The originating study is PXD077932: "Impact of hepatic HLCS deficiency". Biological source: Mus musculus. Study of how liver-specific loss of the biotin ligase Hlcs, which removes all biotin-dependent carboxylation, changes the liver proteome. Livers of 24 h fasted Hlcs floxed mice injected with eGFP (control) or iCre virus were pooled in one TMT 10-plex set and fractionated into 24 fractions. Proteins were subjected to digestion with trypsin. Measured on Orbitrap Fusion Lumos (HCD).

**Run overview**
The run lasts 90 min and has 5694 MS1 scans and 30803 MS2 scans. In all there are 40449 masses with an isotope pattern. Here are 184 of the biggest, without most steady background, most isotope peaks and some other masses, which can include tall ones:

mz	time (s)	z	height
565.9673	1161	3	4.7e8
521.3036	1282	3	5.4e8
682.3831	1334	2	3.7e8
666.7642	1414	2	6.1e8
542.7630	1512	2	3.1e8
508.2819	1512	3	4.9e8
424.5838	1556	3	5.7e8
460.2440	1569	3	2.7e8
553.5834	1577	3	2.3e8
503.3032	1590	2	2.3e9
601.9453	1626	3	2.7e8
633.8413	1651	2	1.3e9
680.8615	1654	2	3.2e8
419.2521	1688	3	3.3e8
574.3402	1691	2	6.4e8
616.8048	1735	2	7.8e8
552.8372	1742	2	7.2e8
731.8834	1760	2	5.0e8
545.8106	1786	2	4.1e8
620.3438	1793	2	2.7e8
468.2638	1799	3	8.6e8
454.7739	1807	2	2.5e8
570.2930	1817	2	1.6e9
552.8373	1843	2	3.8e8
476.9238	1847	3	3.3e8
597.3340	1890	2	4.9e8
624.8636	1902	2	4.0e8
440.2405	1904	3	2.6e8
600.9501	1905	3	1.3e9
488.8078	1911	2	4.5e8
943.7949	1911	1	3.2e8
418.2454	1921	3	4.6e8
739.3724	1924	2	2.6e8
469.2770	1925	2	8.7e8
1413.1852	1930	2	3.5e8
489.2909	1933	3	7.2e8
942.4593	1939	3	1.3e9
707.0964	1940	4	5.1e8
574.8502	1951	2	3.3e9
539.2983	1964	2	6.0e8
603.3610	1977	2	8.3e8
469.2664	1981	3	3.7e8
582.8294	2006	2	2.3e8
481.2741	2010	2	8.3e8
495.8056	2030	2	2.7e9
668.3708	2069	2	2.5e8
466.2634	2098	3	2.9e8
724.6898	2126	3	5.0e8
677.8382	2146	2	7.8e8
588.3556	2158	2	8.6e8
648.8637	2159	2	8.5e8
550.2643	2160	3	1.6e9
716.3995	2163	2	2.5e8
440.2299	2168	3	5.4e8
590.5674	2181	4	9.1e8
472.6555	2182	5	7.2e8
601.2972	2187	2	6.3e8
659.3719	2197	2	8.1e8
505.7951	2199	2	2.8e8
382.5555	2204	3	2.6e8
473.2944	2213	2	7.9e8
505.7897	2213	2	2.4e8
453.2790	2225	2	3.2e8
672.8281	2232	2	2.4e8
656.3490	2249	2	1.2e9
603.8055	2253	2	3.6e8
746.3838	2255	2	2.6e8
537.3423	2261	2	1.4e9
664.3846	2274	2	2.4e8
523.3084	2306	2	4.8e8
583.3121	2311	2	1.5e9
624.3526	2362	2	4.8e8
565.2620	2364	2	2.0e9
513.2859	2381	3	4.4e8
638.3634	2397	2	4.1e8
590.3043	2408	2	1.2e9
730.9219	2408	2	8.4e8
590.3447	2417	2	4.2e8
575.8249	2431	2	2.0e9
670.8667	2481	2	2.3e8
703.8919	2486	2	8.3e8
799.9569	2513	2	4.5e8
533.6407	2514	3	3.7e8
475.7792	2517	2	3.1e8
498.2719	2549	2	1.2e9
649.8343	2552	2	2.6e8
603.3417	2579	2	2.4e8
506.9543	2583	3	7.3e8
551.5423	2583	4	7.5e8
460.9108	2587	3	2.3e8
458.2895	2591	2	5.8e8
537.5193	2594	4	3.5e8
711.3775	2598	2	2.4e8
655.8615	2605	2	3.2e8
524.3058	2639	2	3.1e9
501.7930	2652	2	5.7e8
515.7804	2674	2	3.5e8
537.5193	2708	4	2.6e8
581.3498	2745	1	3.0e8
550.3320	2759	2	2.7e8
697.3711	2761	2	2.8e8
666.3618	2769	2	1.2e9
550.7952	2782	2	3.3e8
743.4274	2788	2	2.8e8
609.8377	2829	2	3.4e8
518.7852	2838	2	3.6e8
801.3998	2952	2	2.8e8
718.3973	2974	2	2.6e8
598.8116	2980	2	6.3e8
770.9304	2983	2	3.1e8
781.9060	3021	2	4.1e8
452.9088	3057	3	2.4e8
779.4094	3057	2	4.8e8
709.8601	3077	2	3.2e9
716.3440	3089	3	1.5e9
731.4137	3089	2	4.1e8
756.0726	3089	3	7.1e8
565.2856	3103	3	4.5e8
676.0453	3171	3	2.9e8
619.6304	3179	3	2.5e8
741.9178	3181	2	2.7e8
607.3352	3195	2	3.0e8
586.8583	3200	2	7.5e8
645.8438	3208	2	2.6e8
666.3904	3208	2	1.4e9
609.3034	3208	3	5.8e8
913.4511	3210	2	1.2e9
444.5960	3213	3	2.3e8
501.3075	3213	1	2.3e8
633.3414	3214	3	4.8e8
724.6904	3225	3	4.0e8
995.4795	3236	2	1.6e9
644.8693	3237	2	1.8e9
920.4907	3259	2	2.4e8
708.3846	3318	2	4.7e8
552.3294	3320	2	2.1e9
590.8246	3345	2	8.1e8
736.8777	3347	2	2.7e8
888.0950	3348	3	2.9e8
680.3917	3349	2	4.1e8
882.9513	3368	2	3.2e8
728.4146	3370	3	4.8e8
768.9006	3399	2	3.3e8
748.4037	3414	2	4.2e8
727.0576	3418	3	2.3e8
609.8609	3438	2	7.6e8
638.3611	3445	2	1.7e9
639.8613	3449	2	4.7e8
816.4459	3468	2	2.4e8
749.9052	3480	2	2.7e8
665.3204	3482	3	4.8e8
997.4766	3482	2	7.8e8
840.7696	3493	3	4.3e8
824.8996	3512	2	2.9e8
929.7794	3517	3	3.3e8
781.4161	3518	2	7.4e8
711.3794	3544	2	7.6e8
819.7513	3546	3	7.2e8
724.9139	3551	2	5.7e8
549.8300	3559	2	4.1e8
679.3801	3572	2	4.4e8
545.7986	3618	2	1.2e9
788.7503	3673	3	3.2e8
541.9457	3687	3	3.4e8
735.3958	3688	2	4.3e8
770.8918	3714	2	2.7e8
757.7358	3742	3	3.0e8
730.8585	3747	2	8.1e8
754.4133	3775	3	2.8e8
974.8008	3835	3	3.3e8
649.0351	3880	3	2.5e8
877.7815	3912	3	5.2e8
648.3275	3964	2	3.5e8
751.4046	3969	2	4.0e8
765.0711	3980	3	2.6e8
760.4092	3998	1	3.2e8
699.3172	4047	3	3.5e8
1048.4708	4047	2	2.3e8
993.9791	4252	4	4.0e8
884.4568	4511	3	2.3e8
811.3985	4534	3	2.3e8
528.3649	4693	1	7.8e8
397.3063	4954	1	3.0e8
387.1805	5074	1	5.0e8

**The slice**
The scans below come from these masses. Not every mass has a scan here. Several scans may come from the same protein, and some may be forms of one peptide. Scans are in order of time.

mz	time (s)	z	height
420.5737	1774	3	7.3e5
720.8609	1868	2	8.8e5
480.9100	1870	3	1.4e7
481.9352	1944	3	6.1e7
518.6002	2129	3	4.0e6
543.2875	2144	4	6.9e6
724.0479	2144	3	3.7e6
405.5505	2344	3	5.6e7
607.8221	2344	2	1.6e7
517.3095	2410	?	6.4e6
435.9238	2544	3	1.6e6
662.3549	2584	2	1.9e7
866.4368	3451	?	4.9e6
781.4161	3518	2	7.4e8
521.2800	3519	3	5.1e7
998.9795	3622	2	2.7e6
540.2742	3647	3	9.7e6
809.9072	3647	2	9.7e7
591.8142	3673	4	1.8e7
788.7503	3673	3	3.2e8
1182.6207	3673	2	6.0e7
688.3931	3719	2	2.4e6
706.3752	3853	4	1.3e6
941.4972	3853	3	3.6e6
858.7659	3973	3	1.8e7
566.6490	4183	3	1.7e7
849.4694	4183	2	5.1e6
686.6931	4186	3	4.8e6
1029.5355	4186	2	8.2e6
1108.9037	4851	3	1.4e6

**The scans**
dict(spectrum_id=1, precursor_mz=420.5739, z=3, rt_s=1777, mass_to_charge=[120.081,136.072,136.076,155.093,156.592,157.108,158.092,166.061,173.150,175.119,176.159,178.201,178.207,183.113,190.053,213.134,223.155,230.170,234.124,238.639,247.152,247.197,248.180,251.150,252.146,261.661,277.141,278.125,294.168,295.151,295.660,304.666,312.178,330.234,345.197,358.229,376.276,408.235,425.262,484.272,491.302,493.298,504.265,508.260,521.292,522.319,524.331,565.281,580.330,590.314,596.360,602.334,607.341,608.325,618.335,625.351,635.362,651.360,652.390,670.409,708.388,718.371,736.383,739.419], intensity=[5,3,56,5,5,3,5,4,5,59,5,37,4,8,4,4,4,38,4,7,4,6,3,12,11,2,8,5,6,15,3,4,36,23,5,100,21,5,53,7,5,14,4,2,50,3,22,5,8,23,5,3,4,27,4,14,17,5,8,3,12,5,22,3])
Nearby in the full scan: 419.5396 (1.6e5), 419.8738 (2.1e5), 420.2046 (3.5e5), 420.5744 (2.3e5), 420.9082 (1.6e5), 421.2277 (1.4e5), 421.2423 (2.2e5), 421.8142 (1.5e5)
Peptide call: [+229.1629]-QYSQVIHR [99%]
Fragment matches:
mz,ion
175.119,y1
312.178,y2
156.592,y2++
425.262,y3
213.134,y3++
524.331,y4
652.390,y5
739.419,y6
358.229,b1
521.292,b2
608.325,b3
736.383,b4
157.108,y1-H2O
158.092,y1-NH3
294.168,y2-H2O
295.151,y2-NH3
408.235,y3-NH3
635.362,y5-NH3
504.265,b2-NH3
590.314,b3-H2O
718.371,b4-H2O
330.234,a1
493.298,a2
580.330,a3
708.388,a4
223.155,internal IH-CO
251.150,internal IH
136.076,Imm-Y
230.170,intact tag

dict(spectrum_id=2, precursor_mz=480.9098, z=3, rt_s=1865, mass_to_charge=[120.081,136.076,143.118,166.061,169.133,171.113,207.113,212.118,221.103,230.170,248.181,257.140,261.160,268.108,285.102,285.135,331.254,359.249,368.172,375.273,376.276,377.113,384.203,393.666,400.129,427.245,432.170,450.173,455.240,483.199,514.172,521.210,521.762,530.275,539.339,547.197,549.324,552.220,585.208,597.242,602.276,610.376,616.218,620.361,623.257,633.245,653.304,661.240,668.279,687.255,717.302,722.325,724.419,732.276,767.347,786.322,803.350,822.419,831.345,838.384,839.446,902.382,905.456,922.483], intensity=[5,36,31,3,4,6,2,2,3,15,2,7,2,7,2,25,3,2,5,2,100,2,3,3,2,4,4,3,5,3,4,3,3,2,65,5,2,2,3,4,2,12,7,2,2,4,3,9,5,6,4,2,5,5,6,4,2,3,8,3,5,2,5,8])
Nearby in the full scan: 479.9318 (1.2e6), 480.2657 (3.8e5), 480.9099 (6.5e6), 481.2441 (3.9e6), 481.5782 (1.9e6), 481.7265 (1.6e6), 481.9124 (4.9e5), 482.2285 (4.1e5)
Peptide call: AVFHM[+15.9949]DNAYK[+229.1629] [99%]
Fragment matches:
mz,ion
376.276,y1
539.339,y2
610.376,y3
724.419,y4
839.446,y5
171.113,b2
455.240,b4
602.276,b5
717.302,b6
831.345,b7
902.382,b8
359.249,y1-NH3
822.419,y5-NH3
922.483,y6-CH4SO
653.304,b6-CH4SO
767.347,b7-CH4SO
838.384,b8-CH4SO
143.118,a2
427.245,a4
803.350,a7
257.140,internal FH-CO
285.102,internal HM[+15.9949]
285.135,internal FH
377.113,internal M[+15.9949]DN
384.203,internal VFH
400.129,internal HM[+15.9949]D
432.170,internal FHM[+15.9949]
514.172,internal HM[+15.9949]DN
547.197,internal FHM[+15.9949]D
120.081,Imm-F
136.076,Imm-Y
230.170,intact tag

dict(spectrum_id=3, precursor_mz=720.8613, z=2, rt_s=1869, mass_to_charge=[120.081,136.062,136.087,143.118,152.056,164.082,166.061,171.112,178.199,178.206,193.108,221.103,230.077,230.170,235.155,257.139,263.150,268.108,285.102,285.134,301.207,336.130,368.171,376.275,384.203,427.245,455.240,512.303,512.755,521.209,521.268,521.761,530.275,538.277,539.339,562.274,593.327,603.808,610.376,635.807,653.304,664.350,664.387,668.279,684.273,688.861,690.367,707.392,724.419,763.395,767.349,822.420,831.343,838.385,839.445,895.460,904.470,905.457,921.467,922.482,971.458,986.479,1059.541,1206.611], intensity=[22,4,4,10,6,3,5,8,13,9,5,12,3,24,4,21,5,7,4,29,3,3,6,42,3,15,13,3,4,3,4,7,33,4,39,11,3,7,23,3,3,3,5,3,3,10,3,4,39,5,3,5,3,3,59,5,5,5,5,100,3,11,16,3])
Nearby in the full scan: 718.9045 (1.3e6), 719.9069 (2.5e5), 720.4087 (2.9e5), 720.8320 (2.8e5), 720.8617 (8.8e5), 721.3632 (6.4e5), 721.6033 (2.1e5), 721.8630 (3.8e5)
The same neutral mass as scan 2, in a different charge state and at about the same time. The peaks in common include that scan's b2, b4, b7, y1, y2, y3, y4 and y5.
Peptide call: AVFHM[+15.9949]DNAYK[+229.1629] [99%]
Fragment matches:
mz,ion
376.275,y1
539.339,y2
610.376,y3
724.419,y4
839.445,y5
986.479,y6
562.274,y7++
635.807,y8++
171.112,b2
455.240,b4
831.343,b7
707.392,y4-NH3
822.420,y5-NH3
922.482,y6-CH4SO
1059.541,y7-CH4SO
530.275,y7-CH4SO++
1206.611,y8-CH4SO
603.808,y8-CH4SO++
538.277,b5-CH4SO
653.304,b6-CH4SO
767.349,b7-CH4SO
838.385,b8-CH4SO
143.118,a2
427.245,a4
688.861,parent-CH4SO++
384.203,internal VFH
120.081,Imm-F
230.170,intact tag

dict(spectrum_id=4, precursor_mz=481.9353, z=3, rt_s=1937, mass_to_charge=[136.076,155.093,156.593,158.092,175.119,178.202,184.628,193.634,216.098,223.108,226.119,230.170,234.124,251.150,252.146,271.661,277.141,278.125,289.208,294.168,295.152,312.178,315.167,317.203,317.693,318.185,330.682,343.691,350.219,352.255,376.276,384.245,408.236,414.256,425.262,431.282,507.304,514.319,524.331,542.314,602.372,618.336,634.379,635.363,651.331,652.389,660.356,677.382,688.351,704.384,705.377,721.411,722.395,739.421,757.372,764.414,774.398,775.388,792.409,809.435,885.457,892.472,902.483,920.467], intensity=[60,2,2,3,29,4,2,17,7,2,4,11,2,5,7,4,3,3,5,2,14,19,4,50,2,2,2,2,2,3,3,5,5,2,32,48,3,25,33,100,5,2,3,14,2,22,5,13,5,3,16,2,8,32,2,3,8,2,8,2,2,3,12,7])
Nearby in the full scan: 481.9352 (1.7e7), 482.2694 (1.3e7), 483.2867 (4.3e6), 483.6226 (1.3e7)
Compared with scan 1, the neutral mass is about 184.08 Da heavier. The peaks in common include scan 1's y1, y2, y2++, y3, y4, y5 and y6. Shifted by that mass: scan 1's b1 to 542.314 (b3 here), b2 to 705.377 (b4 here), b3 to 792.409 (b5 here), b4 to 920.467 (b6 here).
Peptide call: [+229.1629]-SPQYSQVIHR [99%]
Fragment matches:
mz,ion
175.119,y1
312.178,y2
156.593,y2++
425.262,y3
524.331,y4
652.389,y5
739.421,y6
902.483,y7
317.203,b1
414.256,b2
542.314,b3
705.377,b4
792.409,b5
920.467,b6
158.092,y1-NH3
294.168,y2-H2O
295.152,y2-NH3
408.236,y3-NH3
507.304,y4-NH3
635.363,y5-NH3
318.185,y5-NH3++
721.411,y6-H2O
722.395,y6-NH3
885.457,y7-NH3
688.351,b4-NH3
774.398,b5-H2O
775.388,b5-NH3
289.208,a1
514.319,a3
677.382,a4
764.414,a5
892.472,a6
216.098,internal SQ
226.119,internal PQ
251.150,internal IH
315.167,internal SQV
350.219,internal VIH
136.076,Imm-Y
230.170,intact tag

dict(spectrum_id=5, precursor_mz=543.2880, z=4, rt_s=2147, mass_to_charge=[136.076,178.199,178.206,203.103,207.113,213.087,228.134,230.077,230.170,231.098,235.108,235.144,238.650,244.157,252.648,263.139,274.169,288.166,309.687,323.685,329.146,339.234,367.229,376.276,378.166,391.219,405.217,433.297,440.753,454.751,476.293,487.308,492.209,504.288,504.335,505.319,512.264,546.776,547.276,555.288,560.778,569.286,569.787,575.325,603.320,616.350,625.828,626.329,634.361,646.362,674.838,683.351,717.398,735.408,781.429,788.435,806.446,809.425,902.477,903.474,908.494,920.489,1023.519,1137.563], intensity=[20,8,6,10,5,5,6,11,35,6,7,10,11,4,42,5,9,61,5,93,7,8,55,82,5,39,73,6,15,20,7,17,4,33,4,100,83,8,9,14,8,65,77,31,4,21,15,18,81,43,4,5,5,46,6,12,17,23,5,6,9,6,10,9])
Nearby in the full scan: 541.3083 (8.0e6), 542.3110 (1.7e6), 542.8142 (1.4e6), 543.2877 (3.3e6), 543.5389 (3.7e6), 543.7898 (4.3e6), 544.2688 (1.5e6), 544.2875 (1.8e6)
Peptide call: [+229.1629]-HHAAYVN[+0.9840]NLNATEEK[+229.1629] [98%]
Fragment matches:
mz,ion
376.276,y1
505.319,y2
634.361,y3
735.408,y4
806.446,y5
920.489,y6
367.229,b1
504.288,b2
252.648,b2++
575.325,b3
288.166,b3++
646.362,b4
323.685,b4++
809.425,b5
405.217,b5++
908.494,b6
454.751,b6++
1023.519,b7
512.264,b7++
1137.563,b8
569.286,b8++
625.828,b9++
487.308,y2-H2O
244.157,y2-H2O++
616.350,y3-H2O
717.398,y4-H2O
788.435,y5-H2O
902.477,y6-H2O
560.778,b8-NH3++
339.234,a1
476.293,a2
781.429,a5
203.103,internal TE-CO
207.113,internal AY-CO
213.087,internal TE-H2O
228.134,internal NL
230.077,internal N[+0.9840]N
231.098,internal TE
235.108,internal AY
235.144,internal YV-CO
263.139,internal YV
329.146,internal VN[+0.9840]N
378.166,internal YVN[+0.9840]
492.209,internal YVN[+0.9840]N
136.076,Imm-Y
230.170,intact tag
569.787,b8++ iso1
626.329,b9++ iso1
903.474,y6-H2O iso1

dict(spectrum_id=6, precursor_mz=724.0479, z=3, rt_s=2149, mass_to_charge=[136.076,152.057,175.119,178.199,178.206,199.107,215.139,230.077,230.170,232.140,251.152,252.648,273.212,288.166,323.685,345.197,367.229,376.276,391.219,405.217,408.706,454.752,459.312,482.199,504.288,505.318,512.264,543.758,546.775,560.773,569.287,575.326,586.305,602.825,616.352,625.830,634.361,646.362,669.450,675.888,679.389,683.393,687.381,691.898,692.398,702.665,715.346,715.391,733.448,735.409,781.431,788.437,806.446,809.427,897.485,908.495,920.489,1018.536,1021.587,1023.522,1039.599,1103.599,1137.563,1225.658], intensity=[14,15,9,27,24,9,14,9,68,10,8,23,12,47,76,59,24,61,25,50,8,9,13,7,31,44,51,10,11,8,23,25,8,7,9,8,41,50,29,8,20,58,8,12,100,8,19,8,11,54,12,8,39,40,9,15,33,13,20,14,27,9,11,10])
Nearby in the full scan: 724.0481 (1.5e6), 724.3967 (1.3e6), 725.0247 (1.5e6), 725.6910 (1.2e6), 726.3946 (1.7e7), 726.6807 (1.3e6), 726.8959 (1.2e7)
Same neutral mass as scan 5, in a different charge state and at about the same time. The peaks in common include that scan's b8++, b9++, y1, y2, y3, y4, y5 and y6.
Peptide call: [+229.1629]-HHAAYVN[+0.9840]NLNATEEK[+229.1629] [99%]
Fragment matches:
mz,ion
376.276,y1
505.318,y2
634.361,y3
735.409,y4
806.446,y5
920.489,y6
367.229,b1
504.288,b2
252.648,b2++
575.326,b3
288.166,b3++
646.362,b4
323.685,b4++
809.427,b5
405.217,b5++
908.495,b6
454.752,b6++
1023.522,b7
512.264,b7++
1137.563,b8
569.287,b8++
625.830,b9++
616.352,y3-H2O
788.437,y5-H2O
560.773,b8-NH3++
781.431,a5
230.077,internal N[+0.9840]N
136.076,Imm-Y
230.170,intact tag

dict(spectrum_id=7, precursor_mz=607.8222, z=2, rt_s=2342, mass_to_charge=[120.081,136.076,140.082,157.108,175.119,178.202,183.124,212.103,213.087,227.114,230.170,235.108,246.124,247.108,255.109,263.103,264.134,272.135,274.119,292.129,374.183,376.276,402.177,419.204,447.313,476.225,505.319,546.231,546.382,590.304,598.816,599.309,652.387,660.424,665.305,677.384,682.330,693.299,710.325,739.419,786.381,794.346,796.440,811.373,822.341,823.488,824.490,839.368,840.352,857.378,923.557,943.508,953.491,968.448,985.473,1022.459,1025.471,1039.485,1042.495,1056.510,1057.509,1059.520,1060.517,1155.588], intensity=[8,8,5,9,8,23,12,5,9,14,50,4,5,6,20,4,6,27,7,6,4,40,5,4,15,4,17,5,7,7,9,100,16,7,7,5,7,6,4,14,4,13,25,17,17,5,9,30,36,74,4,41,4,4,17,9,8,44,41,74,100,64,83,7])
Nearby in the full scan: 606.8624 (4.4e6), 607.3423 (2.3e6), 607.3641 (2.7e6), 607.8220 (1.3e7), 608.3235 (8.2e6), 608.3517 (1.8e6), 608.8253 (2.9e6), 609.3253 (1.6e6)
Peptide call: RDFGSFEK[+229.1629] [99%]
Fragment matches:
mz,ion
376.276,y1
505.319,y2
652.387,y3
739.419,y4
796.440,y5
943.508,y6
272.135,b2
419.204,b3
476.225,b4
710.325,b6
839.368,b7
255.109,b2-NH3
402.177,b3-NH3
546.231,b5-NH3
693.299,b6-NH3
822.341,b7-NH3
682.330,a6
811.373,a7
598.816,parent-H2O++
599.309,parent-NH3++
274.119,internal FGS-H2O
292.129,internal FGS
120.081,Imm-F
230.170,intact tag

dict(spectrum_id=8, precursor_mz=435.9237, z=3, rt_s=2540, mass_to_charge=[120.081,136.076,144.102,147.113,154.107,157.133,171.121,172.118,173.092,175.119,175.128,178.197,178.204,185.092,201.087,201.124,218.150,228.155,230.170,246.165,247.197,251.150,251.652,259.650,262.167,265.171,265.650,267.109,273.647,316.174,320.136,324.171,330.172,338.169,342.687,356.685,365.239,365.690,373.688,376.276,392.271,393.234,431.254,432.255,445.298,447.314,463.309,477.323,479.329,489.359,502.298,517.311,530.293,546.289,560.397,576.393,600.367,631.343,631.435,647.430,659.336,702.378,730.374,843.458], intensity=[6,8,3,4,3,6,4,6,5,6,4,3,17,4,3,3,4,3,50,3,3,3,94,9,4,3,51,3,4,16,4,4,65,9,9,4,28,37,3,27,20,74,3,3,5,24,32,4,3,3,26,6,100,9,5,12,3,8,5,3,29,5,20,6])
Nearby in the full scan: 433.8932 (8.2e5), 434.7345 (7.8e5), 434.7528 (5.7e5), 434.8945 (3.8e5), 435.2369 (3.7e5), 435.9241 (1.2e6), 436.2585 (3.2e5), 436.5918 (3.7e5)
Peptide call: no reliable match

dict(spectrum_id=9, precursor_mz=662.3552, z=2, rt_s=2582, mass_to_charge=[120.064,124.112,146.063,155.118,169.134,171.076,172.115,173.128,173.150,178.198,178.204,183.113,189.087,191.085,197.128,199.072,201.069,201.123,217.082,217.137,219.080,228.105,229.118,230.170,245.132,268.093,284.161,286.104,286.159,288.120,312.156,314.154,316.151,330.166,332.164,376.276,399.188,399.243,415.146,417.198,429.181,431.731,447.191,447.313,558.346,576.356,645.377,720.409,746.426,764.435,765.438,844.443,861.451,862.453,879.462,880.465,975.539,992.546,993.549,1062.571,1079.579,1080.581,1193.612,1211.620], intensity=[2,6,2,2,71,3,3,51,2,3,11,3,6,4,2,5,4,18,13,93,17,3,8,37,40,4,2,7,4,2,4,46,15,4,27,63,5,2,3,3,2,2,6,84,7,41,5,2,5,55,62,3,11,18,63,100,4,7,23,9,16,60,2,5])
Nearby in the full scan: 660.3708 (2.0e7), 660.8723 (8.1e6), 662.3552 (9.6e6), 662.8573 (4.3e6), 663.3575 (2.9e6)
Peptide call: IMSIDTSEAK[+229.1629] [99%]
Fragment matches:
mz,ion
376.276,y1
447.313,y2
576.356,y3
764.435,y5
879.462,y6
992.546,y7
1079.579,y8
245.132,b2
332.164,b3
558.346,y3-H2O
645.377,y4-H2O
746.426,y5-H2O
861.451,y6-H2O
314.154,b3-H2O
217.137,a2
171.076,internal TS-H2O
173.128,internal SI-CO
183.113,internal SI-H2O
189.087,internal TS
191.085,internal MS-CO
199.072,internal DT-H2O
201.069,internal MS-H2O
201.123,internal SI
217.082,internal DT
219.080,internal MS
229.118,internal ID
288.120,internal SEA
312.156,internal IDT-H2O
316.151,internal SID
330.166,internal IDT
417.198,internal SIDT
447.191,internal MSID
230.170,intact tag

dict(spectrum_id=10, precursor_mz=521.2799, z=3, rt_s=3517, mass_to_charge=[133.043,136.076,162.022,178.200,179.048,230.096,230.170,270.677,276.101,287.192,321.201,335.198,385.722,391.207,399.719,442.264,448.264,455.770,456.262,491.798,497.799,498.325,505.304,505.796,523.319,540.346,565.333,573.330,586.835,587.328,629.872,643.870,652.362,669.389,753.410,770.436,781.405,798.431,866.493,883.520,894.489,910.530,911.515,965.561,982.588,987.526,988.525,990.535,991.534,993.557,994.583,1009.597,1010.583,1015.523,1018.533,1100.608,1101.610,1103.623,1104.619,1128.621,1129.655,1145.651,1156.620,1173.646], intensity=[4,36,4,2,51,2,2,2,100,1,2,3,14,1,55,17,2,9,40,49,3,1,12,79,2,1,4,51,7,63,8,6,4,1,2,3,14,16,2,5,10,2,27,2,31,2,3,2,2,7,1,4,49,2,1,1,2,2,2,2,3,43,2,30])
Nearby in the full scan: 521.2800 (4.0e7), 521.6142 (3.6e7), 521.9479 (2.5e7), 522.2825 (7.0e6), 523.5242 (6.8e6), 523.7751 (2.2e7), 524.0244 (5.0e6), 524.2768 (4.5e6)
Peptide call: [+229.1629]-GPREEIVYLPC[+57.0215] [99%]
Fragment matches:
mz,ion
179.048,y1
276.101,y2
287.192,b1
540.346,b3
270.677,b3++
669.389,b4
335.198,b4++
798.431,b5
399.719,b5++
911.515,b6
456.262,b6++
1010.583,b7
505.796,b7++
1173.646,b8
587.328,b8++
643.870,b9++
523.319,b3-NH3
652.362,b4-NH3
781.405,b5-NH3
391.207,b5-NH3++
894.489,b6-NH3
993.557,b7-NH3
1156.620,b8-NH3
770.436,a5
883.520,a6
982.588,a7
1145.651,a8
133.043,Imm-C(cam)
136.076,Imm-Y
230.170,intact tag

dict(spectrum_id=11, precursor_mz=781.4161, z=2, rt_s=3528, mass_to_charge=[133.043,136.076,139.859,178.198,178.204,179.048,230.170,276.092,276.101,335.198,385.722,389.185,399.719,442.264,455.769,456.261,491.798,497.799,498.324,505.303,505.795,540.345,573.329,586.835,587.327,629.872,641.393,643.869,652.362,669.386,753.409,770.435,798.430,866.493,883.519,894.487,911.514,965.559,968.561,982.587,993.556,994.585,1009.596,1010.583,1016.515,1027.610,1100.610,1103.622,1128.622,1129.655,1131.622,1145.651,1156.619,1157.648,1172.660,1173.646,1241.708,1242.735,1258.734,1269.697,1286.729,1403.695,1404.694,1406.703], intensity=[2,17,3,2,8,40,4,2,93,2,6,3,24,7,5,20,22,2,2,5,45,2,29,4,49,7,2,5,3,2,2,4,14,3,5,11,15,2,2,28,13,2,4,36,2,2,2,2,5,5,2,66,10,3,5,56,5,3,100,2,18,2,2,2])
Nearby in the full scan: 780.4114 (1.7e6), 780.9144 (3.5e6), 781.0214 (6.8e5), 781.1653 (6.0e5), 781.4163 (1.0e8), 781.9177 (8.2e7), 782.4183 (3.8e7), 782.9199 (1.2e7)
The same neutral mass as scan 10, at another charge and at about the same time. Shared peaks include that scan's b6++, b7, b7++, b8, b8++, b9++, y1 and y2.
Peptide call: [+229.1629]-GPREEIVYLPC[+57.0215] [99%]
Fragment matches:
mz,ion
179.048,y1
276.101,y2
389.185,y3
540.345,b3
669.386,b4
798.430,b5
399.719,b5++
911.514,b6
456.261,b6++
1010.583,b7
505.795,b7++
1173.646,b8
587.327,b8++
1286.729,b9
643.869,b9++
652.362,b4-NH3
894.487,b6-NH3
993.556,b7-NH3
1156.619,b8-NH3
1269.697,b9-NH3
641.393,a4
770.435,a5
883.519,a6
982.587,a7
1145.651,a8
1258.734,a9
133.043,Imm-C(cam)
136.076,Imm-Y
230.170,intact tag

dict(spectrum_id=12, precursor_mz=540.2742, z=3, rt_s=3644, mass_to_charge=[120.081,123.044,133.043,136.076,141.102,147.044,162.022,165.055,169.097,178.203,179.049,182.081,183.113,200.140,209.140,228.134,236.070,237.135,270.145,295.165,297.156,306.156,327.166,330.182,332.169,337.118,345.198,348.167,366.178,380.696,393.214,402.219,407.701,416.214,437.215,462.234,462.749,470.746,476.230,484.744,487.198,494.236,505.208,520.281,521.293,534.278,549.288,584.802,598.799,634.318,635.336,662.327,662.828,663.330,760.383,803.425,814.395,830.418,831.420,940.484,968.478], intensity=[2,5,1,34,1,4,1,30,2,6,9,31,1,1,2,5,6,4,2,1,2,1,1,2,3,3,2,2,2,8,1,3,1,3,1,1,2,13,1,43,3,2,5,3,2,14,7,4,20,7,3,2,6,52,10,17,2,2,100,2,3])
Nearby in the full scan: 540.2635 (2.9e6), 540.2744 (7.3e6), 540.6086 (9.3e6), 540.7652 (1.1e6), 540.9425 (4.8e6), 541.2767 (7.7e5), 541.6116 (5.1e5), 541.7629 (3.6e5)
Peptide call: [+229.1629]-DGFNPAHVEAGLY [99%]
Fragment matches:
mz,ion
182.081,y1
295.165,y2
345.198,b1
402.219,b2
549.288,b3
663.330,b4
760.383,b5
831.420,b6
968.478,b7
484.744,b7++
534.278,b8++
598.799,b9++
634.318,b10++
662.828,b11++
814.395,b6-NH3
476.230,b7-NH3++
521.293,a3
635.336,a4
803.425,a6
940.484,a7
141.102,internal PA-CO
169.097,internal PA
209.140,internal HV-CO
237.135,internal HV
306.156,internal PAH
348.167,internal HVE-H2O
366.178,internal HVE
437.215,internal AHVE
120.081,Imm-F
136.076,Imm-Y

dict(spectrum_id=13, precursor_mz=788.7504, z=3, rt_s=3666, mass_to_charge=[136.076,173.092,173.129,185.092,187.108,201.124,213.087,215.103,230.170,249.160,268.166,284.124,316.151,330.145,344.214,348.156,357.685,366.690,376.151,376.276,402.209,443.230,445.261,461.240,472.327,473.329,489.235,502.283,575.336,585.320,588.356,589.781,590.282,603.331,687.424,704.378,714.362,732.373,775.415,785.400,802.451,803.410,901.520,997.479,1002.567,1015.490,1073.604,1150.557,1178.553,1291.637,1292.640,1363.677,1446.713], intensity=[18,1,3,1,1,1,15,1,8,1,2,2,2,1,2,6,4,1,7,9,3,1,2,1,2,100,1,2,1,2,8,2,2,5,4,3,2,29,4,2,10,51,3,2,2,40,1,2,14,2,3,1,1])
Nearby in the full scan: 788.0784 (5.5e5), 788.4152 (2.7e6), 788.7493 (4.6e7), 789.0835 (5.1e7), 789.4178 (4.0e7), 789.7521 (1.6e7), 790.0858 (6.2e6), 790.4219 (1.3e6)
Peptide call: [+229.1629]-NTGTEAPDYLATVDVDPK[+229.1629] [99%]
Fragment matches:
mz,ion
376.276,y1
473.329,y2
588.356,y3
687.424,y4
802.451,y5
901.520,y6
1002.567,y7
1073.604,y8
344.214,b1
445.261,b2
502.283,b3
603.331,b4
732.373,b5
803.410,b6
1015.490,b8
1178.553,b9
1291.637,b10
585.320,b4-H2O
714.362,b5-H2O
785.400,b6-H2O
997.479,b8-H2O
575.336,a4
704.378,a5
775.415,a6
1150.557,a9
173.092,internal AT
173.129,internal TV-CO
185.092,internal PD-CO
187.108,internal VD-CO
201.124,internal TV
213.087,internal PD
215.103,internal VD
284.124,internal APD
316.151,internal TVD
376.151,internal PDY
489.235,internal PDYL
136.076,Imm-Y
230.170,intact tag
1292.640,b10 iso1

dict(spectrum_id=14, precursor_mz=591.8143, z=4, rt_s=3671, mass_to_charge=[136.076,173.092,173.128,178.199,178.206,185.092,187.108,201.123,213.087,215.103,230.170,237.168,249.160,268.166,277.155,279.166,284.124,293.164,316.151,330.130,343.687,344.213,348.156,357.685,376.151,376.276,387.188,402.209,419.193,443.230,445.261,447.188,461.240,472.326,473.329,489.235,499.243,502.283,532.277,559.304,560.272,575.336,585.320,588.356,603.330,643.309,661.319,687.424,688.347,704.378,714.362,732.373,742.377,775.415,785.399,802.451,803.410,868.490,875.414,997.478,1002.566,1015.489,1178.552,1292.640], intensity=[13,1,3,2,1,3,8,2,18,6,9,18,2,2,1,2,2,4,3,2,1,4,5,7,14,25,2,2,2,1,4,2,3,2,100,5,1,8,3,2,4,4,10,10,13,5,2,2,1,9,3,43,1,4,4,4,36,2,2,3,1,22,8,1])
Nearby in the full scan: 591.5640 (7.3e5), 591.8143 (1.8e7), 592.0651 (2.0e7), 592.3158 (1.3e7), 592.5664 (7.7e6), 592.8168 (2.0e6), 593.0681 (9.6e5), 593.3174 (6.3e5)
Same neutral mass as scan 13, at another charge and at about the same time. Shared peaks include scan 13's b8, b9, y1, y2, y3, y4, y5 and y7.
Peptide call: [+229.1629]-NTGTEAPDYLATVDVDPK[+229.1629] [99%]
Fragment matches:
mz,ion
376.276,y1
473.329,y2
237.168,y2++
588.356,y3
687.424,y4
802.451,y5
1002.566,y7
344.213,b1
445.261,b2
502.283,b3
603.330,b4
732.373,b5
803.410,b6
1015.489,b8
1178.552,b9
585.320,b4-H2O
714.362,b5-H2O
785.399,b6-H2O
997.478,b8-H2O
575.336,a4
704.378,a5
775.415,a6
173.092,internal AT
173.128,internal TV-CO
185.092,internal PD-CO
187.108,internal VD-CO
201.123,internal TV
213.087,internal PD
215.103,internal VD
249.160,internal YL-CO
277.155,internal YL
284.124,internal APD
316.151,internal TVD
330.130,internal DVD
376.151,internal PDY
387.188,internal ATVD
447.188,internal APDY
489.235,internal PDYL
560.272,internal PDYLA
661.319,internal PDYLAT
136.076,Imm-Y
230.170,intact tag

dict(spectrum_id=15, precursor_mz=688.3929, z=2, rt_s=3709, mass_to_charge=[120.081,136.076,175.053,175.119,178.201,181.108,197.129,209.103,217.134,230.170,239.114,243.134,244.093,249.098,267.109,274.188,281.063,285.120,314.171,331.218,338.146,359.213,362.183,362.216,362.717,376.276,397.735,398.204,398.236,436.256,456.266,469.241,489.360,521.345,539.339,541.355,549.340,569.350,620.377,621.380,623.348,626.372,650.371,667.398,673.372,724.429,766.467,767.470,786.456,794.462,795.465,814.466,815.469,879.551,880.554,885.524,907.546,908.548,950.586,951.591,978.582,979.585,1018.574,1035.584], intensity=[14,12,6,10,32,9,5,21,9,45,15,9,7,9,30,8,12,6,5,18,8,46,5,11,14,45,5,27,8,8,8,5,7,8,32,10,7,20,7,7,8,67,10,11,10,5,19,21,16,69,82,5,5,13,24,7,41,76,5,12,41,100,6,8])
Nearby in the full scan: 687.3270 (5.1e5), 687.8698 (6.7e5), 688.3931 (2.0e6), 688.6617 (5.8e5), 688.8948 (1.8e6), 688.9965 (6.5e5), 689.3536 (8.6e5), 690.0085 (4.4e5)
Peptide call: [+229.1629]-EPLGPALAHEL [99%]
Fragment matches:
mz,ion
398.204,y3
469.241,y4
359.213,b1
456.266,b2
569.350,b3
626.372,b4
794.462,b6
907.546,b7
978.582,b8
243.134,y2-H2O
331.218,a1
541.355,a3
766.467,a6
879.551,a7
950.586,a8
338.146,internal AHE
436.256,internal PLGPA
549.340,internal PLGPAL
230.170,intact tag

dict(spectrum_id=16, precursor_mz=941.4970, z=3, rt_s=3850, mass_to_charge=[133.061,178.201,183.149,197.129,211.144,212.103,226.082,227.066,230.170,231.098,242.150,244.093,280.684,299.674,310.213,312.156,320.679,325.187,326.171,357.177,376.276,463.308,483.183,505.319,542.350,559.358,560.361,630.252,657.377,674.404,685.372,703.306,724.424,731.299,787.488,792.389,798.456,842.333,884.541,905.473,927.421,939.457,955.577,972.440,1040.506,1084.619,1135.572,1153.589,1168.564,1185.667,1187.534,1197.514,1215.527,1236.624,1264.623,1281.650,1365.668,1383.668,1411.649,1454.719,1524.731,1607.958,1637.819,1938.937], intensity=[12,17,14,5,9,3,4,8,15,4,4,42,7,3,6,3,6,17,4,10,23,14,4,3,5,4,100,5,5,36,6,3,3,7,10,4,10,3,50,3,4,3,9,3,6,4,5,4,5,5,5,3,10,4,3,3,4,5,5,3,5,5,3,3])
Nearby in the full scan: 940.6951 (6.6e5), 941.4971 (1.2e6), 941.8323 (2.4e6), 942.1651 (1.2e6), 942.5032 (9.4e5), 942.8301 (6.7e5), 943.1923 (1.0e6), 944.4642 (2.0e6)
Peptide call: DQLQTFSEEHPVLLTEAPLNPSK[+229.1629] [99%]
Fragment matches:
mz,ion
376.276,y1
463.308,y2
560.361,y3
280.684,y3++
674.404,y4
787.488,y5
884.541,y6
955.577,y7
1084.619,y8
1185.667,y9
1607.958,y13
244.093,b2
357.177,b3
1215.527,b10
1411.649,b12
1524.731,b13
1637.819,b14
1938.937,b17
542.350,y3-H2O
657.377,y4-NH3
226.082,b2-H2O
227.066,b2-NH3
1197.514,b10-H2O
1187.534,a10
183.149,internal PL-CO
197.129,internal PV
211.144,internal PL
212.103,internal NP
231.098,internal TE
242.150,internal QL
310.213,internal PVL
325.187,internal PLN
483.183,internal SEEH
230.170,intact tag

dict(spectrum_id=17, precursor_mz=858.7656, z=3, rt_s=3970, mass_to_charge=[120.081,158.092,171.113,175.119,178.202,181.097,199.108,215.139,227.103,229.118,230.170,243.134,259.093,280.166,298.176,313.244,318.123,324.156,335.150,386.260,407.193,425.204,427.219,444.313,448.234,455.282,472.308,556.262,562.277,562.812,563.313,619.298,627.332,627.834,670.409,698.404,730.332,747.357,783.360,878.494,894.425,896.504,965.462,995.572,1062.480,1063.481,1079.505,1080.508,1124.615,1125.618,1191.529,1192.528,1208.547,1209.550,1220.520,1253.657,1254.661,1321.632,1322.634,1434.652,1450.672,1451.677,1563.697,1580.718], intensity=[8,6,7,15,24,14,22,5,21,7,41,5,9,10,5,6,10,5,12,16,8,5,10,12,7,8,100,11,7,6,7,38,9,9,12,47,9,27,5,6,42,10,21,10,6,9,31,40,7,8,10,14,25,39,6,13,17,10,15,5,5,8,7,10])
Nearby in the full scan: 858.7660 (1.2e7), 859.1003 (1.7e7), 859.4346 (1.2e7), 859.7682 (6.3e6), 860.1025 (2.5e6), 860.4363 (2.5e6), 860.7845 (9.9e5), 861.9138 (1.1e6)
Peptide call: NK[+229.1629]PEPTVEEIENAFQGNLC[+57.0215]R [99%]
Fragment matches:
mz,ion
175.119,y1
335.150,y2
448.234,y3
562.277,y4
619.298,y5
747.357,y6
894.425,y7
965.462,y8
1079.505,y9
1208.547,y10
1321.632,y11
1450.672,y12
472.308,b2
698.404,b4
896.504,b6
995.572,b7
1124.615,b8
562.812,b8++
1253.657,b9
627.332,b9++
158.092,y1-NH3
318.123,y2-NH3
730.332,y6-NH3
1062.480,y9-NH3
1191.529,y10-NH3
455.282,b2-NH3
878.494,b6-H2O
444.313,a2
670.409,a4
171.113,internal PT-CO
181.097,internal PT-H2O
199.108,internal PT
215.139,internal EI-CO
227.103,internal PE
229.118,internal VE
243.134,internal EI
259.093,internal EE
280.166,internal PTV-H2O
298.176,internal PTV
324.156,internal PEP
425.204,internal PEPT
427.219,internal EPTV
556.262,internal PTVEE
120.081,Imm-F
230.170,intact tag
563.313,b8++ iso1
627.834,b9++ iso1
1080.508,y9 iso1
1125.618,b8 iso1
1192.528,y10-NH3 iso1
1254.661,b9 iso1
1322.634,y11 iso1
1451.677,y12 iso1

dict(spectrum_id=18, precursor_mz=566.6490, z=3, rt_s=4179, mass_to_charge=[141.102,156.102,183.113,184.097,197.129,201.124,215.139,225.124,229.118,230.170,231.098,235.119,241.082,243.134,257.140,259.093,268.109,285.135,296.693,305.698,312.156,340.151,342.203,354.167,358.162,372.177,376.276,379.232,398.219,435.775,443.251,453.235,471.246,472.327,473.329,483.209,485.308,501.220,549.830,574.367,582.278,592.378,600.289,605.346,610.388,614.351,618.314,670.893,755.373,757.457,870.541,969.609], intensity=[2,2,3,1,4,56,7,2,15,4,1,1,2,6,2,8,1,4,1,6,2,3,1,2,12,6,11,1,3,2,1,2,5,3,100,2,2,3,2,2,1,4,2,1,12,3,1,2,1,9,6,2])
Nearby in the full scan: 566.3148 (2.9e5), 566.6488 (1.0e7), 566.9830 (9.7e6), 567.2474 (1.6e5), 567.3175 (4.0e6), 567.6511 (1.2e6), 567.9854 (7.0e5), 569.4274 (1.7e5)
Peptide call: DLEIEEVLFHPK[+229.1629] [99%]
Fragment matches:
mz,ion
376.276,y1
473.329,y2
610.388,y3
305.698,y3++
757.457,y4
379.232,y4++
870.541,y5
435.775,y5++
969.609,y6
485.308,y6++
549.830,y7++
614.351,y8++
670.893,y9++
229.118,b2
358.162,b3
471.246,b4
600.289,b5
592.378,y3-H2O
605.346,y8-H2O++
340.151,b3-H2O
453.235,b4-H2O
582.278,b5-H2O
201.124,a2
443.251,a4
215.139,internal LE-CO
225.124,internal LE-H2O
231.098,internal EE-CO
235.119,internal HP
241.082,internal EE-H2O
243.134,internal LE
257.140,internal FH-CO
259.093,internal EE
285.135,internal FH
342.203,internal EVL
354.167,internal EIE-H2O
372.177,internal EIE
398.219,internal LFH
501.220,internal EIEE
230.170,intact tag

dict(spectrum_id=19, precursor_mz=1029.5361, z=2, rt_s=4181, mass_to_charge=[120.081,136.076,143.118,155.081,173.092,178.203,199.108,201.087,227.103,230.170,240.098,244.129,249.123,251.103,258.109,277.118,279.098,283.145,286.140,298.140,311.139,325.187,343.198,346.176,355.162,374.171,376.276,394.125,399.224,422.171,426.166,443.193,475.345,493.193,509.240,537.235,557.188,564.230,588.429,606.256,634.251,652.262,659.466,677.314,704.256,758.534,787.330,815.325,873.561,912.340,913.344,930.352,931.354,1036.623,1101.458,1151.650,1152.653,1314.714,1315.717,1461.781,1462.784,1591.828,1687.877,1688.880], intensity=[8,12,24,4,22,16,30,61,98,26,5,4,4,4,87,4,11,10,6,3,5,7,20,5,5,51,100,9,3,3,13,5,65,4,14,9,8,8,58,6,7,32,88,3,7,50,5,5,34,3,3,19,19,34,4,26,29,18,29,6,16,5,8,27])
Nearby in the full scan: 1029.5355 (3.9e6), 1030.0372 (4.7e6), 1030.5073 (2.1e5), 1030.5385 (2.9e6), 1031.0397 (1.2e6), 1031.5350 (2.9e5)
Peptide call: AEGIPEFYDYDVALVK[+229.1629] [99%]
Fragment matches:
mz,ion
376.276,y1
475.345,y2
588.429,y3
659.466,y4
758.534,y5
873.561,y6
1036.623,y7
1151.650,y8
1314.714,y9
1461.781,y10
1687.877,y12
201.087,b2
258.109,b3
240.098,b3-H2O
173.092,a2
199.108,internal PE-CO
227.103,internal PE
249.123,internal EF-CO
251.103,internal YD-CO
277.118,internal EF
279.098,internal YD
283.145,internal FY-CO
286.140,internal DVA
311.139,internal FY
374.171,internal PEF
394.125,internal DYD
399.224,internal DVAL
426.166,internal FYD
493.193,internal DYDV
537.235,internal PEFY
557.188,internal YDYD
652.262,internal PEFYD
815.325,internal PEFYDY
120.081,Imm-F
136.076,Imm-Y
230.170,intact tag
1152.653,y8 iso1
1315.717,y9 iso1

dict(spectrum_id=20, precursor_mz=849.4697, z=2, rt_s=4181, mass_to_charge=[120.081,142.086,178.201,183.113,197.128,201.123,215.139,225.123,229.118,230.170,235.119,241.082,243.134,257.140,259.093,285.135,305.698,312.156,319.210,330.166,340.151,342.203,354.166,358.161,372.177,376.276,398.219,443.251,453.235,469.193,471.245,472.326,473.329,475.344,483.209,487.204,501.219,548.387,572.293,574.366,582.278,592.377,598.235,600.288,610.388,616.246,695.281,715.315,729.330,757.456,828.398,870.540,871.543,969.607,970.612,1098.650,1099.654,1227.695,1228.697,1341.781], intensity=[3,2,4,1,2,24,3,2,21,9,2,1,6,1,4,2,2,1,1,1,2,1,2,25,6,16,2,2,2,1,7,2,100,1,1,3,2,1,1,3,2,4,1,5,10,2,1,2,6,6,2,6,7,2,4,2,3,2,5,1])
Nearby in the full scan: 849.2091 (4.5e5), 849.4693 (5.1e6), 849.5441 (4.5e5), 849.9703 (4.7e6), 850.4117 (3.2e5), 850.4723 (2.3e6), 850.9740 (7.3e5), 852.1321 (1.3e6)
The same neutral mass as scan 18, in a different charge state and at about the same time. Recurring here: scan 18's b4, b5, y1, y2, y3, y4, y5 and y6.
Peptide call: DLEIEEVLFHPK[+229.1629] [99%]
Fragment matches:
mz,ion
376.276,y1
473.329,y2
610.388,y3
757.456,y4
870.540,y5
969.607,y6
1098.650,y7
1227.695,y8
229.118,b2
358.161,b3
471.245,b4
600.288,b5
729.330,b6
828.398,b7
592.377,y3-H2O
340.151,b3-H2O
453.235,b4-H2O
582.278,b5-H2O
201.123,a2
330.166,a3
443.251,a4
572.293,a5
215.139,internal LE-CO
225.123,internal LE-H2O
235.119,internal HP
241.082,internal EE-H2O
243.134,internal LE
257.140,internal FH-CO
259.093,internal EE
285.135,internal FH
342.203,internal EVL
354.166,internal EIE-H2O
372.177,internal EIE
398.219,internal LFH
501.219,internal EIEE
120.081,Imm-F
230.170,intact tag

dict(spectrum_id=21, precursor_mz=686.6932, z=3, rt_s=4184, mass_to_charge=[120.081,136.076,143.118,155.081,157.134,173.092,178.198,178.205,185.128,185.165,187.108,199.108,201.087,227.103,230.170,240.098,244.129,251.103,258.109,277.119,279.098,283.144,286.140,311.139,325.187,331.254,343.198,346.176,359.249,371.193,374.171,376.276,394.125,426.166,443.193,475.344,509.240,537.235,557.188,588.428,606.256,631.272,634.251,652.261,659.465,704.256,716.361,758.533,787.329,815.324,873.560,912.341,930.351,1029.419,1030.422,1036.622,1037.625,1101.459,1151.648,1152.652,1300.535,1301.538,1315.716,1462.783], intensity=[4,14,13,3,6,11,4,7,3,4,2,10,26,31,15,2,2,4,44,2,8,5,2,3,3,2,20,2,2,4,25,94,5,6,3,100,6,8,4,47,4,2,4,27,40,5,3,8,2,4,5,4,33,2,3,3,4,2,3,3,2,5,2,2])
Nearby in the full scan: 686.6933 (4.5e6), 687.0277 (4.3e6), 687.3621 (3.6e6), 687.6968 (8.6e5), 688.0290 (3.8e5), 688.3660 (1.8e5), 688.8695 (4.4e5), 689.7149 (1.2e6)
Same neutral mass as scan 19, in a different charge state and at about the same time. The peaks in common include that scan's y1, y2, y3, y4, y5, y6, y7 and y8.
Peptide call: AEGIPEFYDYDVALVK[+229.1629] [99%]
Fragment matches:
mz,ion
376.276,y1
475.344,y2
588.428,y3
659.465,y4
758.533,y5
873.560,y6
1036.622,y7
1151.648,y8
201.087,b2
258.109,b3
371.193,b4
1300.535,b11
359.249,y1-NH3
240.098,b3-H2O
173.092,a2
343.198,a4
157.134,internal AL-CO
185.128,internal AL
199.108,internal PE-CO
227.103,internal PE
251.103,internal YD-CO
277.119,internal EF
279.098,internal YD
283.144,internal FY-CO
286.140,internal DVA
311.139,internal FY
374.171,internal PEF
394.125,internal DYD
426.166,internal FYD
537.235,internal PEFY
557.188,internal YDYD
652.261,internal PEFYD
815.324,internal PEFYDY
120.081,Imm-F
136.076,Imm-Y
230.170,intact tag
1037.625,y7 iso1
1152.652,y8 iso1

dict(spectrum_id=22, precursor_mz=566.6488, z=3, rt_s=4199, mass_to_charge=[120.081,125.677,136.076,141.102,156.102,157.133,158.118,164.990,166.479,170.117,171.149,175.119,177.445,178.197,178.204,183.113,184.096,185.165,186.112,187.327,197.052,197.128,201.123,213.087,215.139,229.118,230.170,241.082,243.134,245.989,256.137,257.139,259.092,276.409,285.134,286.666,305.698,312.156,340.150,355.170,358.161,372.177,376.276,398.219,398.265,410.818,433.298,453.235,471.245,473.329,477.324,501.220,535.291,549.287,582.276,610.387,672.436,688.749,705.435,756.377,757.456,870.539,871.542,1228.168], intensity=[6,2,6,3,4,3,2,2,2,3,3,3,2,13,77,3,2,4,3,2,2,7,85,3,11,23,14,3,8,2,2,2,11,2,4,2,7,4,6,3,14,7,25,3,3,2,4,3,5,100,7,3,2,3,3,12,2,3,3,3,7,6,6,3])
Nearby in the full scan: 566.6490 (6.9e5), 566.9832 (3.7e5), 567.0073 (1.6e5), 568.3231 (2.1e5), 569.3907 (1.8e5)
The same neutral mass as scan 20, at another charge and at about the same time. Recurring here: that scan's b2, b3, b4, y1, y2, y3, y4 and y5.
Peptide call: DLEIEEVLFHPK[+229.1629] [99%]
Fragment matches:
mz,ion
376.276,y1
473.329,y2
610.387,y3
305.698,y3++
757.456,y4
870.539,y5
229.118,b2
358.161,b3
471.245,b4
340.150,b3-H2O
453.235,b4-H2O
582.276,b5-H2O
201.123,a2
215.139,internal LE-CO
241.082,internal EE-H2O
243.134,internal LE
257.139,internal FH-CO
259.092,internal EE
285.134,internal FH
372.177,internal EIE
398.219,internal LFH
501.220,internal EIEE
120.081,Imm-F
230.170,intact tag
871.542,y5 iso1

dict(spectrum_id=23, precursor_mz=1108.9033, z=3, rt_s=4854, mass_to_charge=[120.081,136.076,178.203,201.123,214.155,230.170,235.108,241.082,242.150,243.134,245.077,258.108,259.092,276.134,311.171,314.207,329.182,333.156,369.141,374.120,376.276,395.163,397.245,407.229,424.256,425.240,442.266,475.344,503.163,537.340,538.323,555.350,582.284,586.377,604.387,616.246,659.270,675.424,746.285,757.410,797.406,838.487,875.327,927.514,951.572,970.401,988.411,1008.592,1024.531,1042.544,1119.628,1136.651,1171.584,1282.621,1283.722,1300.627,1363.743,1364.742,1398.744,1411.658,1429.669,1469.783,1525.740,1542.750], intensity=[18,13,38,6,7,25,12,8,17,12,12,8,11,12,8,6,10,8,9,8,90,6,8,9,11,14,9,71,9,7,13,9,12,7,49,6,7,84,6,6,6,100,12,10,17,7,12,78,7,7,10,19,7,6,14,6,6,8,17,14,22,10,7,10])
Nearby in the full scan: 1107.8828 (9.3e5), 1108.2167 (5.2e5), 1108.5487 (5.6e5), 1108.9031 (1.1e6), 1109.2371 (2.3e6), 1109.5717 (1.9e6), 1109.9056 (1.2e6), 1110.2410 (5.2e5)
Peptide call: QLSLLSDGIDEEELIEAADFQGLYAEVK[+229.1629] [99%]
Fragment matches:
mz,ion
376.276,y1
475.344,y2
604.387,y3
675.424,y4
838.487,y5
951.572,y6
1008.592,y7
1136.651,y8
1283.722,y9
1398.744,y10
1469.783,y11
242.150,b2
329.182,b3
442.266,b4
555.350,b5
757.410,b7
927.514,b9
1042.544,b10
1171.584,b11
1300.627,b12
1429.669,b13
1542.750,b14
586.377,y3-H2O
1119.628,y8-NH3
311.171,b3-H2O
424.256,b4-H2O
425.240,b4-NH3
537.340,b5-H2O
538.323,b5-NH3
797.406,b8-NH3
1024.531,b10-H2O
1282.621,b12-H2O
1411.658,b13-H2O
1525.740,b14-NH3
214.155,a2
201.123,internal LS
235.108,internal YA
241.082,internal EE-H2O
243.134,internal EL
245.077,internal DE
258.108,internal AAD
259.092,internal EE
276.134,internal FQ
314.207,internal LSL
333.156,internal FQG
374.120,internal DEE
503.163,internal DEEE
120.081,Imm-F
136.076,Imm-Y
230.170,intact tag

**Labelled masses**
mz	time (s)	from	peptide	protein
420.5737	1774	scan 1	[+229.1629]-QYSQVIHR	Selenbp2 (or a close relative)
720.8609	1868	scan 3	AVFHM[+15.9949]DNAYK[+229.1629]	Xdh
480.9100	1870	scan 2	AVFHM[+15.9949]DNAYK[+229.1629]	Xdh
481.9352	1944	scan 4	[+229.1629]-SPQYSQVIHR	Selenbp2 (or a close relative)
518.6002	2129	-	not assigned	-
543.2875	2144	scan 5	[+229.1629]-HHAAYVN[+0.9840]NLNATEEK[+229.1629]	Sod2
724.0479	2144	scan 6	[+229.1629]-HHAAYVN[+0.9840]NLNATEEK[+229.1629]	Sod2
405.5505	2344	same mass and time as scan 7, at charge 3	RDFGSFEK[+229.1629]	Sod2
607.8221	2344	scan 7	RDFGSFEK[+229.1629]	Sod2
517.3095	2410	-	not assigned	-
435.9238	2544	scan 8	not assigned	-
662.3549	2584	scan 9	IMSIDTSEAK[+229.1629]	Xdh
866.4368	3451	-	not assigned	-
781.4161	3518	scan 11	[+229.1629]-GPREEIVYLPC[+57.0215]	Selenbp2 (or a close relative)
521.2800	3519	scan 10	[+229.1629]-GPREEIVYLPC[+57.0215]	Selenbp2 (or a close relative)
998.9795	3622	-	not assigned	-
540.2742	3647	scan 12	[+229.1629]-DGFNPAHVEAGLY	Selenbp2 (or a close relative)
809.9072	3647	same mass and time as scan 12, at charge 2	[+229.1629]-DGFNPAHVEAGLY	Selenbp2 (or a close relative)
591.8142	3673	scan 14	[+229.1629]-NTGTEAPDYLATVDVDPK[+229.1629]	Selenbp2 (or a close relative)
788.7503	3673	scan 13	[+229.1629]-NTGTEAPDYLATVDVDPK[+229.1629]	Selenbp2 (or a close relative)
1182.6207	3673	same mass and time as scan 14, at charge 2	[+229.1629]-NTGTEAPDYLATVDVDPK[+229.1629]	Selenbp2 (or a close relative)
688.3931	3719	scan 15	[+229.1629]-EPLGPALAHEL	Selenbp2 (or a close relative)
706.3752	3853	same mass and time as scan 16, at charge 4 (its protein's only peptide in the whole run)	DQLQTFSEEHPVLLTEAPLNPSK[+229.1629]	Actr1b (rests on one peptide)
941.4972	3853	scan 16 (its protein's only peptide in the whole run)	DQLQTFSEEHPVLLTEAPLNPSK[+229.1629]	Actr1b (rests on one peptide)
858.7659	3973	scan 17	NK[+229.1629]PEPTVEEIENAFQGNLC[+57.0215]R	Xdh
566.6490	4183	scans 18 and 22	DLEIEEVLFHPK[+229.1629]	Cfb
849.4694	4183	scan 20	DLEIEEVLFHPK[+229.1629]	Cfb
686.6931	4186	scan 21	AEGIPEFYDYDVALVK[+229.1629]	Cfb
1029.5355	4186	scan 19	AEGIPEFYDYDVALVK[+229.1629]	Cfb
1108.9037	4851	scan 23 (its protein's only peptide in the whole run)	QLSLLSDGIDEEELIEAADFQGLYAEVK[+229.1629]	Gsdmd (rests on one peptide)

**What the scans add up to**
- Scans 1, 4, 10, 11, 12, 13, 14 and 15: 6 peptides of Selenium-binding protein 2 (Selenbp2, Q63836). These scans cover residues 21-31, 35-62, 212-224 and 449-459 of its 472 residues. Each could also come from a close relative.
- Scans 2, 3, 9 and 17: 3 peptides of Xanthine dehydrogenase/oxidase (Xdh, Q00519). These scans cover residues 132-151, 620-629 and 884-893 of its 1335 residues.
- Scans 5, 6 and 7: 2 peptides of Superoxide dismutase [Mn], mitochondrial (Sod2, P09671). These scans cover residues 54-68 and 123-130 of its 222 residues.
- Scans 18, 19, 20, 21 and 22: 2 peptides of Complement factor B (Cfb, P04186). These scans cover residues 544-555 and 563-578 of its 761 residues.